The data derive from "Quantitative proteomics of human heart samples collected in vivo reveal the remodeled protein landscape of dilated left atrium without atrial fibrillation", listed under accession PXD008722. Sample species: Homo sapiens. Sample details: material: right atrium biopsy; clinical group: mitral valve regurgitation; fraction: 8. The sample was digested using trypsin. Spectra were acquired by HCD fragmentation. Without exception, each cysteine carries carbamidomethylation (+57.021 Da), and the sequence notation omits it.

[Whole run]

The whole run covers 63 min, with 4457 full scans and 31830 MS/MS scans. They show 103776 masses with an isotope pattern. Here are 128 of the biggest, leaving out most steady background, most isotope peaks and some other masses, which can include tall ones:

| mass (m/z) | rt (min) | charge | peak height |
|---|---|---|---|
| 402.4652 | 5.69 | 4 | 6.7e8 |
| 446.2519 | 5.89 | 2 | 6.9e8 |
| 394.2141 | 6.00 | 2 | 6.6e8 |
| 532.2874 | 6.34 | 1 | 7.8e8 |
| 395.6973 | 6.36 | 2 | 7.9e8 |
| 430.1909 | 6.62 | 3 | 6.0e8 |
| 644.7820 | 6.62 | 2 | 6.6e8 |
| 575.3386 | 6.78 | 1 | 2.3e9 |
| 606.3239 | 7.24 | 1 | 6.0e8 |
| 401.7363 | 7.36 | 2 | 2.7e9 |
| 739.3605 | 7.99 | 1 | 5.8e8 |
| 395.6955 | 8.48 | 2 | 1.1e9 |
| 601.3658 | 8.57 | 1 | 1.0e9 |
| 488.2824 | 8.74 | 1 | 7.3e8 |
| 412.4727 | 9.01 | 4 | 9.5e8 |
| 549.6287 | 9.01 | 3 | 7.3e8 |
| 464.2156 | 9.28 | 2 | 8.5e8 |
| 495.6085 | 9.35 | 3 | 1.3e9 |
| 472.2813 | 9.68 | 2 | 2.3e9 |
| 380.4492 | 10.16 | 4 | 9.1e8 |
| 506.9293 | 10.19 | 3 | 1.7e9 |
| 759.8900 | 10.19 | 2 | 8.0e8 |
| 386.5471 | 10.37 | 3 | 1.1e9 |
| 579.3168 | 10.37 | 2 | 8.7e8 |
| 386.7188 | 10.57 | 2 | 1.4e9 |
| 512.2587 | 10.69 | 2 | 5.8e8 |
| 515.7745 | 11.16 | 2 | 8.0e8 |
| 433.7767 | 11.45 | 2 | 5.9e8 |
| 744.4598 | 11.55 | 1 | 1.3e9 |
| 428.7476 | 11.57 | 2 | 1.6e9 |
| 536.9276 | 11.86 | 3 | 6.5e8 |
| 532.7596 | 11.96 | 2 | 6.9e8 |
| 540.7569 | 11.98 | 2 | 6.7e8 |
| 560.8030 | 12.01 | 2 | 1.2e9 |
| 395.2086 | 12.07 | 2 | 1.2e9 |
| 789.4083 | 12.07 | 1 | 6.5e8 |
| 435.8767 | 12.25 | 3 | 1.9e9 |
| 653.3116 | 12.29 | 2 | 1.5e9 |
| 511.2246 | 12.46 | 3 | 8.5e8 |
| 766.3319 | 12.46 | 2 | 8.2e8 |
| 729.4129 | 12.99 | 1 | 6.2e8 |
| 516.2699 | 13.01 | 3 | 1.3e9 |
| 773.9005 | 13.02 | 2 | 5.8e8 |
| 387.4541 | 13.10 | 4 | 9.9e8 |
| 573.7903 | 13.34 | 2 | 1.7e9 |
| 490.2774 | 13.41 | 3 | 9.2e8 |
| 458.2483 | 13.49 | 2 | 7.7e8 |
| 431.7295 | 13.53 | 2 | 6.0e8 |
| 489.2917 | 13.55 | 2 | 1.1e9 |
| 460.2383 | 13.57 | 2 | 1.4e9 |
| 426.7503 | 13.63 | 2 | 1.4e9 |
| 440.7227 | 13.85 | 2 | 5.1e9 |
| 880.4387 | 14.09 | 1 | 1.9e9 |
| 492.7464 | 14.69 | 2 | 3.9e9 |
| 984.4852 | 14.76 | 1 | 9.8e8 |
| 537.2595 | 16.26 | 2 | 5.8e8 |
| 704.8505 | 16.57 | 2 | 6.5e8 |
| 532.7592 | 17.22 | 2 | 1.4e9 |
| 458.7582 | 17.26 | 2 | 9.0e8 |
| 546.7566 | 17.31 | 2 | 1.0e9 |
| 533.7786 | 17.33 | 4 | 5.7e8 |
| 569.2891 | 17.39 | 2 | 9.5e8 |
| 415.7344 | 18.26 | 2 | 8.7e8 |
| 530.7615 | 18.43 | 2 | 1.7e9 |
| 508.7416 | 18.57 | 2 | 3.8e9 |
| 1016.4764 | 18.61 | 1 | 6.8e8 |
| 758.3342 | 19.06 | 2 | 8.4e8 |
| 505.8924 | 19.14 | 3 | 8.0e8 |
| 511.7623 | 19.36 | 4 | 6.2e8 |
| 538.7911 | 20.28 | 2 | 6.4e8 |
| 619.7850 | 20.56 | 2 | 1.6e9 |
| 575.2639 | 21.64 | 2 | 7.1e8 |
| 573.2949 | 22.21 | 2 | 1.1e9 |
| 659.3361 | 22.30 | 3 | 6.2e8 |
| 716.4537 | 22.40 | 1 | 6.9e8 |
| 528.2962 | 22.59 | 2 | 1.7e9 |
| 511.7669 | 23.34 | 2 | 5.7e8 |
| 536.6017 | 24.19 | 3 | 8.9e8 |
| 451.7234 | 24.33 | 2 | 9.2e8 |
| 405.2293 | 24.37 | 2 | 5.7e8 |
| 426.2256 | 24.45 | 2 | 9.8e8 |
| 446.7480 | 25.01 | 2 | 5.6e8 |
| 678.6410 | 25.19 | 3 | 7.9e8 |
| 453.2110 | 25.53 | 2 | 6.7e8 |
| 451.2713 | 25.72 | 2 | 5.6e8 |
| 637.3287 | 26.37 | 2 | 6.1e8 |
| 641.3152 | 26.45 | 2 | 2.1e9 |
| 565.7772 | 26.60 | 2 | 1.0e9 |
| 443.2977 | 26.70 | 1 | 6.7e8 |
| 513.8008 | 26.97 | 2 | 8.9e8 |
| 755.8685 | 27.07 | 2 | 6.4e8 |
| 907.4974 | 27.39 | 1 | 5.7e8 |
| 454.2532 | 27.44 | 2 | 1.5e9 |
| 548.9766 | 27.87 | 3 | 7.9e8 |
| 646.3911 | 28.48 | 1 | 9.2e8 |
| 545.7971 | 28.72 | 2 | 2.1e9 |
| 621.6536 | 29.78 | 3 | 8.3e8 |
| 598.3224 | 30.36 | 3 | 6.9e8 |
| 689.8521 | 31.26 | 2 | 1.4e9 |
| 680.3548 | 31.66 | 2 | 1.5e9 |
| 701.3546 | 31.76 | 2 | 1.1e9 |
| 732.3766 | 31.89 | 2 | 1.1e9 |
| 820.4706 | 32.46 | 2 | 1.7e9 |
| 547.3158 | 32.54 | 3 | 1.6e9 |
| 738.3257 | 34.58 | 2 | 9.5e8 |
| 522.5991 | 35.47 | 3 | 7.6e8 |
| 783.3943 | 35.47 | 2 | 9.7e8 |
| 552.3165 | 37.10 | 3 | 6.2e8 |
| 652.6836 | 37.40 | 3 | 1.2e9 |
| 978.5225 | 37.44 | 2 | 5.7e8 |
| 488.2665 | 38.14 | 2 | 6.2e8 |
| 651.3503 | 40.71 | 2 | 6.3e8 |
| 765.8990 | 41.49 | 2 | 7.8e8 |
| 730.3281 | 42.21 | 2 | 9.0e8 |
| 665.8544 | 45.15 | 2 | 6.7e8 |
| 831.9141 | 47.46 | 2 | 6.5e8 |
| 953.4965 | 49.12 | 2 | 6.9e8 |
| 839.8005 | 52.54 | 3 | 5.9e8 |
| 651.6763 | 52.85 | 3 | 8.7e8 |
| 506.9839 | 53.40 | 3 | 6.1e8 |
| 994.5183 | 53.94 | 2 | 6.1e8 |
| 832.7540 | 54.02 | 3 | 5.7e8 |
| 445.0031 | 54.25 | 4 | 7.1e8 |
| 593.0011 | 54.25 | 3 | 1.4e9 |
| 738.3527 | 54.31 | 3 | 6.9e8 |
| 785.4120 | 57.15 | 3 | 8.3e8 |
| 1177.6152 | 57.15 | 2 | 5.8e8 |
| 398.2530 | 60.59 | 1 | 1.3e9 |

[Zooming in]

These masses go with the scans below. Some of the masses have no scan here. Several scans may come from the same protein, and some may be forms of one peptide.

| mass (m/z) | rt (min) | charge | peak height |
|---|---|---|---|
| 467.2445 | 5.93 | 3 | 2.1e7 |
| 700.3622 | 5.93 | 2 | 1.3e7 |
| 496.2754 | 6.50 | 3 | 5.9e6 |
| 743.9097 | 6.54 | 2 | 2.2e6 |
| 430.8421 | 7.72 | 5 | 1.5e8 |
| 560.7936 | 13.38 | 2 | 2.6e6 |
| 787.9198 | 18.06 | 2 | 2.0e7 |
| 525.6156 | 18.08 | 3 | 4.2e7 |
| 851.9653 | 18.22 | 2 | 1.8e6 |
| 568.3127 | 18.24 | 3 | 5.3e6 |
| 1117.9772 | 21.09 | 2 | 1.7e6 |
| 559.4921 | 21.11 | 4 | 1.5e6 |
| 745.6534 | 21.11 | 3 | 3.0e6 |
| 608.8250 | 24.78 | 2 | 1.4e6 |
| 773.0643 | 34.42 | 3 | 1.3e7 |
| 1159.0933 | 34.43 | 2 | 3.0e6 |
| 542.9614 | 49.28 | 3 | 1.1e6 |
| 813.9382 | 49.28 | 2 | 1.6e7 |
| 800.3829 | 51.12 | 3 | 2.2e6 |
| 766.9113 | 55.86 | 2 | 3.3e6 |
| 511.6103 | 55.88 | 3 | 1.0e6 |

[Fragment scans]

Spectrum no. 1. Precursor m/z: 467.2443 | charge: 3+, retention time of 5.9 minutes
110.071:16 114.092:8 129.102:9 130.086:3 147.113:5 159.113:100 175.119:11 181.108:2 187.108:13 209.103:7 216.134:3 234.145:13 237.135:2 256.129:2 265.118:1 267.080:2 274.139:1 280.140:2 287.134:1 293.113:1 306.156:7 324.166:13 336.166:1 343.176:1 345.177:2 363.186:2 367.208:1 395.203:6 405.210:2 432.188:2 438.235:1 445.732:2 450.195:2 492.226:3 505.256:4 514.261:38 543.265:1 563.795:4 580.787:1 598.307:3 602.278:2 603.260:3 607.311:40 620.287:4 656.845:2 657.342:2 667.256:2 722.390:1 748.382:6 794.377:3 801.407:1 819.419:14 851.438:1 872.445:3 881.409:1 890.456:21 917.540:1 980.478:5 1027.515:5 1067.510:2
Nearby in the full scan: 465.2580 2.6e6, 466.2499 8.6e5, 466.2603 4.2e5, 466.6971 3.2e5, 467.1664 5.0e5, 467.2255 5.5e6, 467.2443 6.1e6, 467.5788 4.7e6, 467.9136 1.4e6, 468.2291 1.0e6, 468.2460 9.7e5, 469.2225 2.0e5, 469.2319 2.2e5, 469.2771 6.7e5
Possible peptides: {"SVSVHAAKQEESK": "99%"}
Source protein: MICOS complex subunit MIC27 (APOOL, Q6UXV4)
Annotation: 147.113 y1, 234.145 y2, 363.186 y3, 492.226 y4, 620.287 y5, 748.382 y6, 819.419 y7, 890.456 y8, 445.732 y8++, 1027.515 y9, 514.261 y9++, 563.795 y10++, 607.311 y11++, 405.210 y11+++, 656.845 y12++, 438.235 y12+++, 187.108 b2, 274.139 b3, 129.102 y1-H2O, 130.086 y1-NH3, 216.134 y2-H2O, 345.177 y3-H2O, 602.278 y5-H2O, 603.260 y5-NH3, 801.407 y7-H2O, 872.445 y8-H2O, 505.256 y9-H2O++, 598.307 y11-H2O++, 256.129 b3-H2O, 159.113 a2, 181.108 int(HA-CO), 209.103 int(HA), 237.135 int(VH), 280.140 int(HAA), 306.156 int(SVH-H2O), 324.166 int(SVH), 395.203 int(SVHA), 110.071 imm(H), 657.342 y12++ M+1

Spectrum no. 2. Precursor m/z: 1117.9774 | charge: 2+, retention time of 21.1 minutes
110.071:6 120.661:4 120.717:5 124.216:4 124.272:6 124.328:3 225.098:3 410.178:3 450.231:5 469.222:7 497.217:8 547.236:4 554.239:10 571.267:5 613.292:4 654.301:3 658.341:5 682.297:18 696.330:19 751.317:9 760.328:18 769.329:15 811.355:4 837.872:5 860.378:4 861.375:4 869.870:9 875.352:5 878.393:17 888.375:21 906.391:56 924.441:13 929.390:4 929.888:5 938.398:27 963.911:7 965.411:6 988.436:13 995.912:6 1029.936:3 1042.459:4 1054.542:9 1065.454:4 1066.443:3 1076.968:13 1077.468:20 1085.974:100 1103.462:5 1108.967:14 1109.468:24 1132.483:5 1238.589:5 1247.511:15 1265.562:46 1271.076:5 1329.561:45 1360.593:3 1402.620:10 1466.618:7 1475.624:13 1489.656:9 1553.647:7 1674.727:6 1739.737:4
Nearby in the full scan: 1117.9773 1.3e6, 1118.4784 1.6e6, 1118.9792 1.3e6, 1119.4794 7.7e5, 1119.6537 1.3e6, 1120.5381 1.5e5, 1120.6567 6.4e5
Possible peptides: {"LMDHGQSHPEDIDM(ox)YSTRS": "99%"}
Source protein: MICOS complex subunit MIC27 (APOOL, Q6UXV4)
Annotation: 450.231 y4, 613.292 y5, 760.328 y6, 875.352 y7, 988.436 y8, 1103.462 y9, 1329.561 y11, 1466.618 y12, 1553.647 y13, 869.870 y15++, 938.398 y16++, 995.912 y17++, 497.217 b4, 554.239 b5, 682.297 b6, 769.329 b7, 906.391 b8, 1132.483 b10, 1247.511 b11, 1360.593 b12, 1475.624 b13, 1065.454 b18++, 696.330 y6-CH4SO, 811.355 y7-CH4SO, 924.441 y8-CH4SO, 1265.562 y11-CH4SO, 1402.620 y12-CH4SO, 1489.656 y13-CH4SO, 1674.727 y15-CH4SO, 837.872 y15-CH4SO++, 929.390 y16-H2O++, 929.888 y16-NH3++, 963.911 y17-CH4SO++, 751.317 b7-H2O, 888.375 b8-H2O, 469.222 a4, 654.301 a6, 878.393 a8, 1085.974 prec-CH4SO++, 1108.967 prec-H2O++, 1109.468 prec-NH3++, 225.098 int(SH), 410.178 int(HGQS), 110.071 imm(H)

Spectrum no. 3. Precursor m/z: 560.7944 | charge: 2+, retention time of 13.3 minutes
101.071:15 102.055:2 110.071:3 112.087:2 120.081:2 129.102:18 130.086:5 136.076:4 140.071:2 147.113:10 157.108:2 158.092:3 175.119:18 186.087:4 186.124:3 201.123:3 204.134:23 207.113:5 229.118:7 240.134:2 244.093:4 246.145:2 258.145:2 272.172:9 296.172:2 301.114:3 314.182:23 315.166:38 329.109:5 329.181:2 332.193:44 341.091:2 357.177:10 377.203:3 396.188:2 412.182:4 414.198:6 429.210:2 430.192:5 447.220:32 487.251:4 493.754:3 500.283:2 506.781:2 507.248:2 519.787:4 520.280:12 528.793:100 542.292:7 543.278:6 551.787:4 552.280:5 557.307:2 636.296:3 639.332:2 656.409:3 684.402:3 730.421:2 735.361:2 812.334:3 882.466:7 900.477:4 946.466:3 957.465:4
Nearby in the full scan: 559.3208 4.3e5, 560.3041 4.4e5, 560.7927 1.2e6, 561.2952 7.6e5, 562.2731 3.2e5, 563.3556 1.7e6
Possible peptides: {"RTIEALM(ox)DR": "60%"}
Source protein: Small ribosomal subunit protein bS6m (MRPS6, P82932), if the peptide is right
Annotation: 175.119 y1, 500.283 b4, 684.402 b6, 946.466 b8, 157.108 y1-H2O, 158.092 y1-NH3, 557.307 y5-CH4SO, 900.477 y8-CH4SO, 882.466 b8-CH4SO, 656.409 a6, 528.793 prec-CH4SO++, 551.787 prec-H2O++, 552.280 prec-NH3++, 102.055 imm(E), 112.087 imm(R-NH3)

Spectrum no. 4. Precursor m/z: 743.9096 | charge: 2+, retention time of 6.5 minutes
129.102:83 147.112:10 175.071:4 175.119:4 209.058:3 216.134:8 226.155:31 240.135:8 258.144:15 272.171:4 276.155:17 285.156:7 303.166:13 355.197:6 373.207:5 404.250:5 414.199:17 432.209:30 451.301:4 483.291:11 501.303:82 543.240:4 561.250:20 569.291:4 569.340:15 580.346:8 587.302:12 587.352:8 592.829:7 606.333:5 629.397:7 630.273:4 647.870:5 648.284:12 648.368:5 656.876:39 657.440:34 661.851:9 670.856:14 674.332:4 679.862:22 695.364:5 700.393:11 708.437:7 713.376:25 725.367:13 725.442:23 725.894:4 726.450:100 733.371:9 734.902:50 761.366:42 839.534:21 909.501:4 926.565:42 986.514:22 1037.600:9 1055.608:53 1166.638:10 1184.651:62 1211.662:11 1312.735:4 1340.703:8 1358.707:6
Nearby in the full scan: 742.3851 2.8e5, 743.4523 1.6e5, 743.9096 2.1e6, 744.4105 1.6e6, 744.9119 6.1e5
Possible peptides: {"SSKEESLPKPKEK": "99%"}
Source protein: MICOS complex subunit MIC27 (APOOL, Q6UXV4)
Annotation: 147.112 y1, 276.155 y2, 404.250 y3, 501.303 y4, 629.397 y5, 726.450 y6, 839.534 y7, 926.565 y8, 1055.608 y9, 1184.651 y10, 592.829 y10++, 1312.735 y11, 656.876 y11++, 700.393 y12++, 175.071 b2, 303.166 b3, 432.209 b4, 561.250 b5, 648.284 b6, 761.366 b7, 986.514 b9, 1211.662 b11, 606.333 b11++, 1340.703 b12, 670.856 b12++, 129.102 y1-H2O, 258.144 y2-H2O, 483.291 y4-H2O, 708.437 y6-H2O, 1037.600 y9-H2O, 1166.638 y10-H2O, 647.870 y11-H2O++, 648.368 y11-NH3++, 285.156 b3-H2O, 414.199 b4-H2O, 543.240 b5-H2O, 630.273 b6-H2O, 661.851 b12-H2O++, 733.371 a7, 734.902 prec-H2O++, 216.134 int(SK), 226.155 int(PK), 355.197 int(PKE), 451.301 int(PKPK), 580.346 int(PKPKE)

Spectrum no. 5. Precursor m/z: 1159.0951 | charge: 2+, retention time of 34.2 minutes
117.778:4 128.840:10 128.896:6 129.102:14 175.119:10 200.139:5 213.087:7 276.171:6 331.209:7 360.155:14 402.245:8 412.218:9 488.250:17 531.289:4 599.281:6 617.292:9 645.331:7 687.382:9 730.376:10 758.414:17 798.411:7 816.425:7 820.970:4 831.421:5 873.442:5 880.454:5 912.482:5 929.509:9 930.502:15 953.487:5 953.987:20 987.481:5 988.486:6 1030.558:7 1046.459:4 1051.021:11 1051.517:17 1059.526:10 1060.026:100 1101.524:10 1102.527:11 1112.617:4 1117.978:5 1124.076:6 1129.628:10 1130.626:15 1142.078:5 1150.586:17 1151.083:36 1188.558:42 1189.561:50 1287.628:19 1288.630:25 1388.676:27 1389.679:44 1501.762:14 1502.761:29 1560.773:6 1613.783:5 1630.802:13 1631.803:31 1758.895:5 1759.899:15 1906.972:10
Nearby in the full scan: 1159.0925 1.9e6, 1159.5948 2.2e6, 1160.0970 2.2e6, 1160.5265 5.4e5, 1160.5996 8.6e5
Possible peptides: {"AKPDFKELTVSNNDINEAGVR": "99%"}
Source protein: Ribonuclease inhibitor (RNH1, P13489)
Annotation: 175.119 y1, 331.209 y3, 402.245 y4, 531.289 y5, 645.331 y6, 758.414 y7, 873.442 y8, 987.481 y9, 1101.524 y10, 1188.558 y11, 1287.628 y12, 1388.676 y13, 1501.762 y14, 1630.802 y15, 1758.895 y16, 953.487 y17++, 1059.526 y19++, 200.139 b2, 412.218 b4, 687.382 b6, 816.425 b7, 929.509 b8, 1030.558 b9, 1129.628 b10, 1613.783 y15-NH3, 1051.021 y19-NH3++, 798.411 b7-H2O, 912.482 b8-NH3, 1150.586 prec-NH3++, 360.155 int(PDF), 488.250 int(KPDF), 617.292 int(PDFKE), 730.376 int(PDFKEL), 988.486 y9 M+1, 1051.517 y19-NH3++ M+1, 1102.527 y10 M+1, 1151.083 prec-NH3++ M+1, 1189.561 y11 M+1, 1288.630 y12 M+1, 1389.679 y13 M+1

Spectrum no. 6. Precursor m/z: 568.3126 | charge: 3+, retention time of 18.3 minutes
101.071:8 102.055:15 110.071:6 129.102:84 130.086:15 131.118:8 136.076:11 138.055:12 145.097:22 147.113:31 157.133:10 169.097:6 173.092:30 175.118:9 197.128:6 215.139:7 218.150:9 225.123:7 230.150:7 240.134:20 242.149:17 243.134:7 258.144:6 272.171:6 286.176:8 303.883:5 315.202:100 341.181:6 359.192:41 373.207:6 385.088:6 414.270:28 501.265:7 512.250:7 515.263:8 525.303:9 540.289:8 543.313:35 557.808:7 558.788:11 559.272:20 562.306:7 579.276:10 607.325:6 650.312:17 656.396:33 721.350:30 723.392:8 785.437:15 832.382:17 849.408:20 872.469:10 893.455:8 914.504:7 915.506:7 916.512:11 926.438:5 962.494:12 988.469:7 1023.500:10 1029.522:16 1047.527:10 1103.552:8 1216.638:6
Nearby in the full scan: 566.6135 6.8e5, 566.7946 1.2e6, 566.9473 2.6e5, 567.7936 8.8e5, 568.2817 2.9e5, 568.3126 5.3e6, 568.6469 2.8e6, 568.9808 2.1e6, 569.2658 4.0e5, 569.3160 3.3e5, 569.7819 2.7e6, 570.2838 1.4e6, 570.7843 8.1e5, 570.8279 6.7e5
Possible peptides: {"EKTKLGSSSEIEVPAK": "99%"}
Source protein: MICOS complex subunit MIC27 (APOOL, Q6UXV4)
Annotation: 147.113 y1, 218.150 y2, 315.202 y3, 414.270 y4, 543.313 y5, 656.396 y6, 785.437 y7, 872.469 y8, 1103.552 y11, 1216.638 y12, 723.392 y14++, 258.144 b2, 359.192 b3, 1047.527 b10, 129.102 y1-H2O, 130.086 y1-NH3, 525.303 y5-H2O, 240.134 b2-H2O, 341.181 b3-H2O, 1029.522 b10-H2O, 515.263 b10-H2O++, 102.055 a1, 230.150 a2, 562.306 prec-H2O+++, 169.097 int(PA), 197.128 int(VP), 215.139 int(EI-CO), 225.123 int(EI-H2O), 243.134 int(EI)
Apparently also in the isolation window: TAIQAAGYPDK (2+), giving 173.092 b2, 286.176 b3, 579.276 y5, 650.312 y6, 721.350 y7, 849.408 y8, 962.494 y9, 988.469 b10

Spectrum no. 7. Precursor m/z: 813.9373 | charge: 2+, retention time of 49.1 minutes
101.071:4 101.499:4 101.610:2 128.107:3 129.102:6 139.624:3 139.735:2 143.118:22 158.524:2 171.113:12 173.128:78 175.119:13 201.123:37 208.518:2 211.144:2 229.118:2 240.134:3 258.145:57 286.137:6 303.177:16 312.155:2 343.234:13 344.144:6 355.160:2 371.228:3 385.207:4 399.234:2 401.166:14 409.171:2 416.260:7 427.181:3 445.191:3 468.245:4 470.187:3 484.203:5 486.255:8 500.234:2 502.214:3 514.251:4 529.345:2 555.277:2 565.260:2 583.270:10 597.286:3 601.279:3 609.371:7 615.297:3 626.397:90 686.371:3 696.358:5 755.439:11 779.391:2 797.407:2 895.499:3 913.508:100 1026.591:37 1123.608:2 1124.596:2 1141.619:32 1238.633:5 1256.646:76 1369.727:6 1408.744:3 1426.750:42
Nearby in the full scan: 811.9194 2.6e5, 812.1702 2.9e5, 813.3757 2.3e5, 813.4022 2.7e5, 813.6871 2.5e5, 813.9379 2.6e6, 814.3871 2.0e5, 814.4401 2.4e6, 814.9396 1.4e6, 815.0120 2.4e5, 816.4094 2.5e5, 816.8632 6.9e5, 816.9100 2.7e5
Possible peptides: {"TVGIDDLTGEPLIQR": "99%"}
Source protein: GTP:AMP phosphotransferase AK3, mitochondrial (AK3, Q9UIJ7)
Annotation: 175.119 y1, 303.177 y2, 416.260 y3, 529.345 y4, 626.397 y5, 755.439 y6, 913.508 y8, 1026.591 y9, 1141.619 y10, 1256.646 y11, 1369.727 y12, 1426.750 y13, 201.123 b2, 258.145 b3, 371.228 b4, 486.255 b5, 601.279 b6, 399.234 y3-NH3, 609.371 y5-NH3, 895.499 y8-H2O, 1123.608 y10-H2O, 1124.596 y10-NH3, 1238.633 y11-H2O, 1408.744 y13-H2O, 240.134 b3-H2O, 468.245 b5-H2O, 583.270 b6-H2O, 696.358 b7-H2O, 797.407 b8-H2O, 173.128 a2, 343.234 a4, 143.118 int(GI-CO), 171.113 int(GI), 211.144 int(PL), 229.118 int(ID), 286.137 int(GID), 344.144 int(IDD), 385.207 int(VGID), 401.166 int(GIDD), 445.191 int(DDLT), 101.071 imm(Q)

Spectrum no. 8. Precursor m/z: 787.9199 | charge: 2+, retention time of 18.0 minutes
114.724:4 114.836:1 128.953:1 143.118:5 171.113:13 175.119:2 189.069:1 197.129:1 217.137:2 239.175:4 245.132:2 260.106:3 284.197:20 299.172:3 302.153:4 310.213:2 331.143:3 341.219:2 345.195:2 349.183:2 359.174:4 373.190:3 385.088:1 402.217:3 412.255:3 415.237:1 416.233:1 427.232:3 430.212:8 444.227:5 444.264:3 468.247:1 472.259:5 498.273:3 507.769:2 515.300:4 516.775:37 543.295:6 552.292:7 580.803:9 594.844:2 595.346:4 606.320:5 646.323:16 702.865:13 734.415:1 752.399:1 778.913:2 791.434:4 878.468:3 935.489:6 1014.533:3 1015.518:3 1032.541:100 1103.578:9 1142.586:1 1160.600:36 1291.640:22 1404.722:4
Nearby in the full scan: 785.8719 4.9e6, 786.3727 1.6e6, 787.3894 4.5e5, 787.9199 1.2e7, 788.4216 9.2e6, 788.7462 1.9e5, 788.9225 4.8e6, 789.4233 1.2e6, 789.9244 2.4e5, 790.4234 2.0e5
Possible peptides: {"AVIMGAPGSGKGTVSSR": "99%"}
Source protein: GTP:AMP phosphotransferase AK3, mitochondrial (AK3, Q9UIJ7)
Annotation: 175.119 y1, 349.183 y3, 606.320 y6, 734.415 y7, 791.434 y8, 878.468 y9, 935.489 y10, 468.247 y10++, 1032.541 y11, 516.775 y11++, 1103.578 y12, 552.292 y12++, 1160.600 y13, 580.803 y13++, 1291.640 y14, 646.323 y14++, 1404.722 y15, 702.865 y15++, 752.399 y16++, 171.113 b2, 284.197 b3, 415.237 b4, 472.259 b5, 543.295 b6, 1014.533 y11-H2O, 1015.518 y11-NH3, 507.769 y11-H2O++, 1142.586 y13-H2O, 143.118 a2, 444.264 a5, 515.300 a6, 778.913 prec-H2O++, 189.069 int(MG), 217.137 int(IM-CO), 245.132 int(IM), 260.106 int(MGA), 302.153 int(IMG), 373.190 int(IMGA), 427.232 int(PGSGK)

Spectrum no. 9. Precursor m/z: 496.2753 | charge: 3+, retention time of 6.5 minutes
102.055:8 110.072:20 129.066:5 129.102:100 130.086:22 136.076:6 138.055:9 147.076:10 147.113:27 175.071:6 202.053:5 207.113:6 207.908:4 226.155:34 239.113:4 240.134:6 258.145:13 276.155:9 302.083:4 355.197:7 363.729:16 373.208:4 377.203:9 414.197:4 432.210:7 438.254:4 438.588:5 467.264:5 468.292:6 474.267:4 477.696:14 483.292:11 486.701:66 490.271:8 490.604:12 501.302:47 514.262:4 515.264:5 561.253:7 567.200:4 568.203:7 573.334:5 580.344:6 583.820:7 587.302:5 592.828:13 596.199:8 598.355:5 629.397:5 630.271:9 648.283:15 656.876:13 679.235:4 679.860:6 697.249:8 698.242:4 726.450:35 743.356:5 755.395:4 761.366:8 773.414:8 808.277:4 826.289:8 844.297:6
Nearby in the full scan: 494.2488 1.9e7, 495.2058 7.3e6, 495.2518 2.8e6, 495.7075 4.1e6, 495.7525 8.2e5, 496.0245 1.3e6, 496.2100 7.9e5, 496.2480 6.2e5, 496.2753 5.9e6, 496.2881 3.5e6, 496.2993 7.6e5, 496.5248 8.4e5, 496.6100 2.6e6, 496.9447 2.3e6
Same neutral mass as scan 4, at another charge and at about the same time. Recurring here: scan 4's b7, y1, y2, y4, y5, y6, y10++ and y11++.
Possible peptides: {"SSKEESLPKPKEK": "99%"}
Source protein: MICOS complex subunit MIC27 (APOOL, Q6UXV4)
Annotation: 147.113 y1, 276.155 y2, 501.302 y4, 629.397 y5, 726.450 y6, 363.729 y6++, 592.828 y10++, 656.876 y11++, 438.254 y11+++, 467.264 y12+++, 175.071 b2, 432.210 b4, 561.253 b5, 648.283 b6, 761.366 b7, 129.102 y1-H2O, 130.086 y1-NH3, 258.145 y2-H2O, 483.292 y4-H2O, 583.820 y10-H2O++, 414.197 b4-H2O, 630.271 b6-H2O, 743.356 b7-H2O, 147.076 a2, 490.271 prec-H2O+++, 490.604 prec-NH3+++, 226.155 int(PK), 355.197 int(PKE), 580.344 int(PKPKE), 102.055 imm(E), 438.588 y11+++ M+1

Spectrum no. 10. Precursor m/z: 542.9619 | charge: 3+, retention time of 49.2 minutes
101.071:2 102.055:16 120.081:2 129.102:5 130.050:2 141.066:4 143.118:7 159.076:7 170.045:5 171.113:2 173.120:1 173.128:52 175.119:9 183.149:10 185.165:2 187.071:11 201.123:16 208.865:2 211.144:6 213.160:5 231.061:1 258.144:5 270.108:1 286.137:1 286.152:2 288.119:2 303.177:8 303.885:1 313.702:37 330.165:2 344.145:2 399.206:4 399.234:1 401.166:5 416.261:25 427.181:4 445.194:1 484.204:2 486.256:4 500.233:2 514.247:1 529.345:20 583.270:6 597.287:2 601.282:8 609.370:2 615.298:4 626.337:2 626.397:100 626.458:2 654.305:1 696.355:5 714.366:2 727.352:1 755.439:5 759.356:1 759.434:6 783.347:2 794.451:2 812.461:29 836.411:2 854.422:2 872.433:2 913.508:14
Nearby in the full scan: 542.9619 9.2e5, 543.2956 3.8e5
The same neutral mass as scan 7, in a different charge state and at about the same time. Recurring here: scan 7's b6, y1, y2, y3, y4, y5, y6 and y8.
Possible peptides: {"TVGIDDLTGEPLIQR": "99%"}
Source protein: GTP:AMP phosphotransferase AK3, mitochondrial (AK3, Q9UIJ7)
Annotation: 175.119 y1, 303.177 y2, 416.261 y3, 529.345 y4, 626.397 y5, 313.702 y5++, 755.439 y6, 812.461 y7, 913.508 y8, 201.123 b2, 258.144 b3, 486.256 b5, 601.282 b6, 714.366 b7, 872.433 b9, 286.152 y2-NH3, 399.234 y3-NH3, 609.370 y5-NH3, 794.451 y7-H2O, 583.270 b6-H2O, 696.355 b7-H2O, 854.422 b9-H2O, 173.128 a2, 141.066 int(TG-H2O), 143.118 int(GI-CO), 159.076 int(TG), 171.113 int(GI), 183.149 int(PL-CO), 187.071 int(GE), 211.144 int(PL), 231.061 int(DD), 270.108 int(TGE-H2O), 286.137 int(GID), 288.119 int(TGE), 330.165 int(DLT), 344.145 int(IDD), 401.166 int(GIDD), 445.194 int(DDLT), 101.071 imm(Q), 102.055 imm(E)

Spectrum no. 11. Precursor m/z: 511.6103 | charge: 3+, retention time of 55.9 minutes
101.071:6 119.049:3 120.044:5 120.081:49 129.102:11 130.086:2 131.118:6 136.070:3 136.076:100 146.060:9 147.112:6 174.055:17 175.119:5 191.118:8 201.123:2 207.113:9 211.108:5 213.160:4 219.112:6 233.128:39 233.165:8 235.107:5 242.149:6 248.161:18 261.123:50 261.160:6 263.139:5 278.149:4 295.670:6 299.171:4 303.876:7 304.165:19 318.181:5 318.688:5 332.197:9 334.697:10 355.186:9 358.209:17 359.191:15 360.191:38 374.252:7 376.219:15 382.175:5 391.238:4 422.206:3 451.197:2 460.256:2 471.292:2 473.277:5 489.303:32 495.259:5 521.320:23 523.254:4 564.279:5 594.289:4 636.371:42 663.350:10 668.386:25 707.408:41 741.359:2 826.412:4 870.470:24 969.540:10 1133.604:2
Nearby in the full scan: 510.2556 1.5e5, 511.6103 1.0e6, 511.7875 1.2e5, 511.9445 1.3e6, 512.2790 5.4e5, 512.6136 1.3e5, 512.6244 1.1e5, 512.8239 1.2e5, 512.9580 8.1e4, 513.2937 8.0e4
Possible peptides: {"IW(kyn)PYVYAFLQTK": "90%"}
Source protein: GTP:AMP phosphotransferase AK3, mitochondrial (AK3, Q9UIJ7)
Annotation: 147.112 y1, 248.161 y2, 376.219 y3, 489.303 y4, 636.371 y5, 318.688 y5++, 707.408 y6, 870.470 y7, 969.540 y8, 304.165 b2, 564.279 b4, 663.350 b5, 826.412 b6, 129.102 y1-H2O, 130.086 y1-NH3, 358.209 y3-H2O, 359.191 y3-NH3, 471.292 y4-H2O, 191.118 int(AF-CO), 207.113 int(YA-CO), 219.112 int(AF), 233.128 int(PY-CO), 233.165 int(FL-CO), 235.107 int(YA), 242.149 int(LQ), 261.123 int(PY), 261.160 int(FL), 263.139 int(YV), 332.197 int(AFL), 360.191 int(PYV), 382.175 int(YAF), 451.197 int(W(kyn)PY), 460.256 int(AFLQ), 495.259 int(YAFL), 523.254 int(PYVY), 594.289 int(PYVYA), 741.359 int(PYVYAF), 101.071 imm(Q), 120.081 imm(F), 136.076 imm(Y)

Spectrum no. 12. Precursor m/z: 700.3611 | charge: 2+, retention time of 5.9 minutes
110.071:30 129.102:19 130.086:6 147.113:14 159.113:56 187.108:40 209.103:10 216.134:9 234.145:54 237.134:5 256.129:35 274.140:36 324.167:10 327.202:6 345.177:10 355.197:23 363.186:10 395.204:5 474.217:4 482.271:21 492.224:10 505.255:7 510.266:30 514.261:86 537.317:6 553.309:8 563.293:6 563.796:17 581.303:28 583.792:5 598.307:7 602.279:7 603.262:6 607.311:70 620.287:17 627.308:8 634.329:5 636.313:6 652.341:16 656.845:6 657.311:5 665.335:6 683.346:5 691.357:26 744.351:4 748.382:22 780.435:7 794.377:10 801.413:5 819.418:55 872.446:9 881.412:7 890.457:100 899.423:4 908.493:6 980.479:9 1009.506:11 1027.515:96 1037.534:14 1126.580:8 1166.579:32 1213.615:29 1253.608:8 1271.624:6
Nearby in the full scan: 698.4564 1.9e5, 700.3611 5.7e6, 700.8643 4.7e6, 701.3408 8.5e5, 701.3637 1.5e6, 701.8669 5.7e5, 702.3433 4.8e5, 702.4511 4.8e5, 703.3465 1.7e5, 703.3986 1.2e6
The same neutral mass as scan 1, in a different charge state and at about the same time. Shared peaks include scan 1's y6, y7, y8, y9, y9++, y10++, y11++ and y12++.
Possible peptides: {"SVSVHAAKQEESK": "99%"}
Source protein: MICOS complex subunit MIC27 (APOOL, Q6UXV4)
Annotation: 147.113 y1, 234.145 y2, 363.186 y3, 492.224 y4, 620.287 y5, 748.382 y6, 819.418 y7, 890.457 y8, 1027.515 y9, 514.261 y9++, 1126.580 y10, 563.796 y10++, 1213.615 y11, 607.311 y11++, 656.845 y12++, 187.108 b2, 274.140 b3, 510.266 b5, 581.303 b6, 652.341 b7, 780.435 b8, 908.493 b9, 1037.534 b10, 1166.579 b11, 583.792 b11++, 1253.608 b12, 627.308 b12++, 129.102 y1-H2O, 130.086 y1-NH3, 216.134 y2-H2O, 345.177 y3-H2O, 474.217 y4-H2O, 602.279 y5-H2O, 603.262 y5-NH3, 801.413 y7-H2O, 872.446 y8-H2O, 1009.506 y9-H2O, 505.255 y9-H2O++, 598.307 y11-H2O++, 256.129 b3-H2O, 355.197 b4-H2O, 563.293 b6-H2O, 634.329 b7-H2O, 159.113 a2, 482.271 a5, 553.309 a6, 691.357 prec-H2O++, 209.103 int(HA), 237.134 int(VH), 324.167 int(SVH), 395.204 int(SVHA), 110.071 imm(H)

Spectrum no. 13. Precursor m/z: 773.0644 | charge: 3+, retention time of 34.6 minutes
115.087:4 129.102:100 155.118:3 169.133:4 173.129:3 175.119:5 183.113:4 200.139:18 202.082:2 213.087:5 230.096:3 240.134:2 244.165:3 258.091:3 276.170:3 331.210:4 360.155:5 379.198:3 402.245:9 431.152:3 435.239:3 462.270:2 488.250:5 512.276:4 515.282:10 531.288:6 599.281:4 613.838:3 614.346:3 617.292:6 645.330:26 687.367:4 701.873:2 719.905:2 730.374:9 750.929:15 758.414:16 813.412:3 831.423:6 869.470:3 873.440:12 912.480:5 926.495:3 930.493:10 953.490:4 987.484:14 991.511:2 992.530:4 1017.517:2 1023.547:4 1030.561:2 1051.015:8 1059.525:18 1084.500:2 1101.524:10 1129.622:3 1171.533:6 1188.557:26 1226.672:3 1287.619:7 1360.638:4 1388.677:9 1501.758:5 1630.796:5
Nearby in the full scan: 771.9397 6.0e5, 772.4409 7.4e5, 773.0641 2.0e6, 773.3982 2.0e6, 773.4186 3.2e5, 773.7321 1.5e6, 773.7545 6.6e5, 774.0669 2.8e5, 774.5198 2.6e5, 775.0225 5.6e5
The same neutral mass as scan 5, in a different charge state and at about the same time. The peaks in common include that scan's y10, y11, y12, y13, y14, y15, y17++ and y19++.
Possible peptides: {"AKPDFKELTVSNNDINEAGVR": "98%"}
Source protein: Ribonuclease inhibitor (RNH1, P13489)
Annotation: 175.119 y1, 331.210 y3, 402.245 y4, 531.288 y5, 645.330 y6, 758.414 y7, 873.440 y8, 987.484 y9, 1101.524 y10, 1188.557 y11, 1287.619 y12, 1388.677 y13, 1501.758 y14, 1630.796 y15, 953.490 y17++, 1059.525 y19++, 200.139 b2, 1030.561 b9, 1129.622 b10, 1084.500 y10-NH3, 1171.533 y11-NH3, 1051.015 y19-NH3++, 183.113 b2-NH3, 912.480 b8-NH3, 202.082 int(SN), 213.087 int(PD), 276.170 int(FK), 360.155 int(PDF), 431.152 int(SNND), 488.250 int(KPDF), 617.292 int(PDFKE), 730.374 int(PDFKEL)

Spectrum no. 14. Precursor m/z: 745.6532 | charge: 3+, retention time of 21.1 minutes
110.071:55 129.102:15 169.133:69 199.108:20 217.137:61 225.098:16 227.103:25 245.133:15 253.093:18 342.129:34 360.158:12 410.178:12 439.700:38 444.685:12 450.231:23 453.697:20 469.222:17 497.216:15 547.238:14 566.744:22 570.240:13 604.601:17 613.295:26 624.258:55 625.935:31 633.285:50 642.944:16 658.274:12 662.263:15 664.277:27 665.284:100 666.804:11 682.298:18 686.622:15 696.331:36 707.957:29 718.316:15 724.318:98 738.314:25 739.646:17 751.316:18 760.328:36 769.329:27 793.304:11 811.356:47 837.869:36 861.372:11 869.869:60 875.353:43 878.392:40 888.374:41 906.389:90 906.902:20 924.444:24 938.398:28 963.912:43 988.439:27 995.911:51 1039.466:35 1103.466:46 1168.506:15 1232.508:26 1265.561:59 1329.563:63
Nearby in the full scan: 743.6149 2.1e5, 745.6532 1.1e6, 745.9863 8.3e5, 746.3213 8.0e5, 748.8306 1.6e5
Same neutral mass as scan 2, in a different charge state and at about the same time. Shared peaks include scan 2's y6, y7, y8, y9, y11, y15++, y16++ and y17++.
Possible peptides: {"LMDHGQSHPEDIDM(ox)YSTRS": "99%"}
Source protein: MICOS complex subunit MIC27 (APOOL, Q6UXV4)
Annotation: 450.231 y4, 613.295 y5, 760.328 y6, 875.353 y7, 988.439 y8, 1103.466 y9, 1232.508 y10, 1329.563 y11, 665.284 y11++, 869.869 y15++, 938.398 y16++, 625.935 y16+++, 995.911 y17++, 664.277 y17+++, 707.957 y18+++, 245.133 b2, 360.158 b3, 497.216 b4, 682.298 b6, 769.329 b7, 906.389 b8, 453.697 b8++, 566.744 b10++, 624.258 b11++, 738.314 b13++, 696.331 y6-CH4SO, 811.356 y7-CH4SO, 924.444 y8-CH4SO, 1039.466 y9-CH4SO, 1168.506 y10-CH4SO, 1265.561 y11-CH4SO, 633.285 y11-CH4SO++, 837.869 y15-CH4SO++, 963.912 y17-CH4SO++, 751.316 b7-H2O, 888.374 b8-H2O, 217.137 a2, 469.222 a4, 878.392 a8, 724.318 prec-CH4SO+++, 739.646 prec-H2O+++, 199.108 int(PE-CO), 225.098 int(SH), 227.103 int(PE), 253.093 int(DH), 342.129 int(PED), 410.178 int(HGQS), 570.240 int(PEDID), 110.071 imm(H)

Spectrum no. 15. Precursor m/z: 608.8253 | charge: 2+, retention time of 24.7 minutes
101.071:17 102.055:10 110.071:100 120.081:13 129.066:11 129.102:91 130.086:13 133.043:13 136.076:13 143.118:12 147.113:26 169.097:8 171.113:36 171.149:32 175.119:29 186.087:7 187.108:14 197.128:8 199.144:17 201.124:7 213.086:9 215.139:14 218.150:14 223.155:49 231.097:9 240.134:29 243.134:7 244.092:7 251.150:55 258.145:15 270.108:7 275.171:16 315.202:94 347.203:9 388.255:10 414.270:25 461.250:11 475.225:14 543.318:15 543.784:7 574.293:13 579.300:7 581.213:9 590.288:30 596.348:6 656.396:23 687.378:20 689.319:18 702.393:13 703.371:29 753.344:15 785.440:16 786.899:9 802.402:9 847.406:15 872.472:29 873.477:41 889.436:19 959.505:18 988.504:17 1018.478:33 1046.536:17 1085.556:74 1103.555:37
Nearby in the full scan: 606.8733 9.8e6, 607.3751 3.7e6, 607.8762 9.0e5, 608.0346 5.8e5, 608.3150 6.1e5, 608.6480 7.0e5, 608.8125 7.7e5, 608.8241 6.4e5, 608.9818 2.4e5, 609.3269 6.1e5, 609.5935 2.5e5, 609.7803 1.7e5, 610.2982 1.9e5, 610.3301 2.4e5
Relative to scan 6, this peptide measures about 486.28 Da lighter. Recurring here: scan 6's y2, y3, y4, y5, y6, y7, y8 and y11.
Possible peptides: {"LGSSSEIEVPAK": "99%"}
Source protein: MICOS complex subunit MIC27 (APOOL, Q6UXV4)
Annotation: 147.113 y1, 218.150 y2, 315.202 y3, 414.270 y4, 543.318 y5, 656.396 y6, 785.440 y7, 872.472 y8, 959.505 y9, 1046.536 y10, 1103.555 y11, 171.113 b2, 258.145 b3, 129.102 y1-H2O, 130.086 y1-NH3, 201.124 y2-NH3, 1085.556 y11-H2O, 240.134 b3-H2O, 143.118 a2, 102.055 imm(E)
Apparently also in the isolation window: VVESLDVGQDR (2+), giving 175.119 y1, 199.144 b2, 475.225 y4, 574.293 y5, 689.319 y6, 802.402 y7, 889.436 y8, 1018.478 y9

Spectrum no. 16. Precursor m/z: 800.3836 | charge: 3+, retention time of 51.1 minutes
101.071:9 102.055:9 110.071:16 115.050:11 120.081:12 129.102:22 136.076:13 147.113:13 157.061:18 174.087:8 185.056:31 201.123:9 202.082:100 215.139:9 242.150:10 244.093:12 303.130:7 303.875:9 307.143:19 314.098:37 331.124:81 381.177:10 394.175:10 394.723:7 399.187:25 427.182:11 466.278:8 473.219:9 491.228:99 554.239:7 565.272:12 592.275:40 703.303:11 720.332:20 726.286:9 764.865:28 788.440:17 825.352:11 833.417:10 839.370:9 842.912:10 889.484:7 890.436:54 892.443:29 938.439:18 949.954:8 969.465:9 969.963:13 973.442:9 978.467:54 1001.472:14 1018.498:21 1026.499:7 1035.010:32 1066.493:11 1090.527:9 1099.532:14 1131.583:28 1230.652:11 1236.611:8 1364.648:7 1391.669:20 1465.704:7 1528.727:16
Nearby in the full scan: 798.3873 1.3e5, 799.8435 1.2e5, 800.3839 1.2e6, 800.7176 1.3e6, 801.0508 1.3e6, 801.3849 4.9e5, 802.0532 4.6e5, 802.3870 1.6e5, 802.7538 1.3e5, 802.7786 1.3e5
Possible peptides: unknown

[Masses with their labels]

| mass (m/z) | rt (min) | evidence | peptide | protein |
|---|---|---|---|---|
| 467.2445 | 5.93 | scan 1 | SVSVHAAKQEESK | APOOL |
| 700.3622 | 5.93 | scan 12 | SVSVHAAKQEESK | APOOL |
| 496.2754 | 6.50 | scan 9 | SSKEESLPKPKEK | APOOL |
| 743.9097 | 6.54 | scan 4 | SSKEESLPKPKEK | APOOL |
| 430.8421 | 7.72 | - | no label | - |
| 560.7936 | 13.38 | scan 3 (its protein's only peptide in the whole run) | RTIEALM(ox)DR (uncertain) | MRPS6, if the peptide is right (rests on one peptide) |
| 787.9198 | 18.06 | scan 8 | AVIMGAPGSGKGTVSSR | AK3 |
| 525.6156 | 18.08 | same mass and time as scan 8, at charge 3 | AVIMGAPGSGKGTVSSR | AK3 |
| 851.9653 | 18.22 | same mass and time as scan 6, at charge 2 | EKTKLGSSSEIEVPAK | APOOL |
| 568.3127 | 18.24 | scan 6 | EKTKLGSSSEIEVPAK | APOOL |
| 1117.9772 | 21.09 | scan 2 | LMDHGQSHPEDIDM(ox)YSTRS | APOOL |
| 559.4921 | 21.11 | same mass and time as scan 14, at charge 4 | LMDHGQSHPEDIDM(ox)YSTRS | APOOL |
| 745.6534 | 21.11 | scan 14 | LMDHGQSHPEDIDM(ox)YSTRS | APOOL |
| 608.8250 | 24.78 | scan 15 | LGSSSEIEVPAK | APOOL |
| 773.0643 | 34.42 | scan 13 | AKPDFKELTVSNNDINEAGVR | RNH1 |
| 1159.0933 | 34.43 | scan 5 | AKPDFKELTVSNNDINEAGVR | RNH1 |
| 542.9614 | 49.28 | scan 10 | TVGIDDLTGEPLIQR | AK3 |
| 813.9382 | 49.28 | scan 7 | TVGIDDLTGEPLIQR | AK3 |
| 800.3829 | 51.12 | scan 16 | no label | - |
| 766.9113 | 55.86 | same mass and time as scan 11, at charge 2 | IW(kyn)PYVYAFLQTK | AK3 |
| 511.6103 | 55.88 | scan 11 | IW(kyn)PYVYAFLQTK | AK3 |

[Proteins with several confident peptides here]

- Scans 1, 2, 4, 6, 9, 12, 14 and 15: 5 peptides of MICOS complex subunit MIC27 (APOOL, Q6UXV4). These scans cover residues 20-32, 186-212 and 250-268 of its 268 residues.
- Scans 7, 8, 10 and 11: 3 peptides of GTP:AMP phosphotransferase AK3, mitochondrial (AK3, Q9UIJ7). These scans cover residues 10-26, 147-161 and 204-215 of its 227 residues.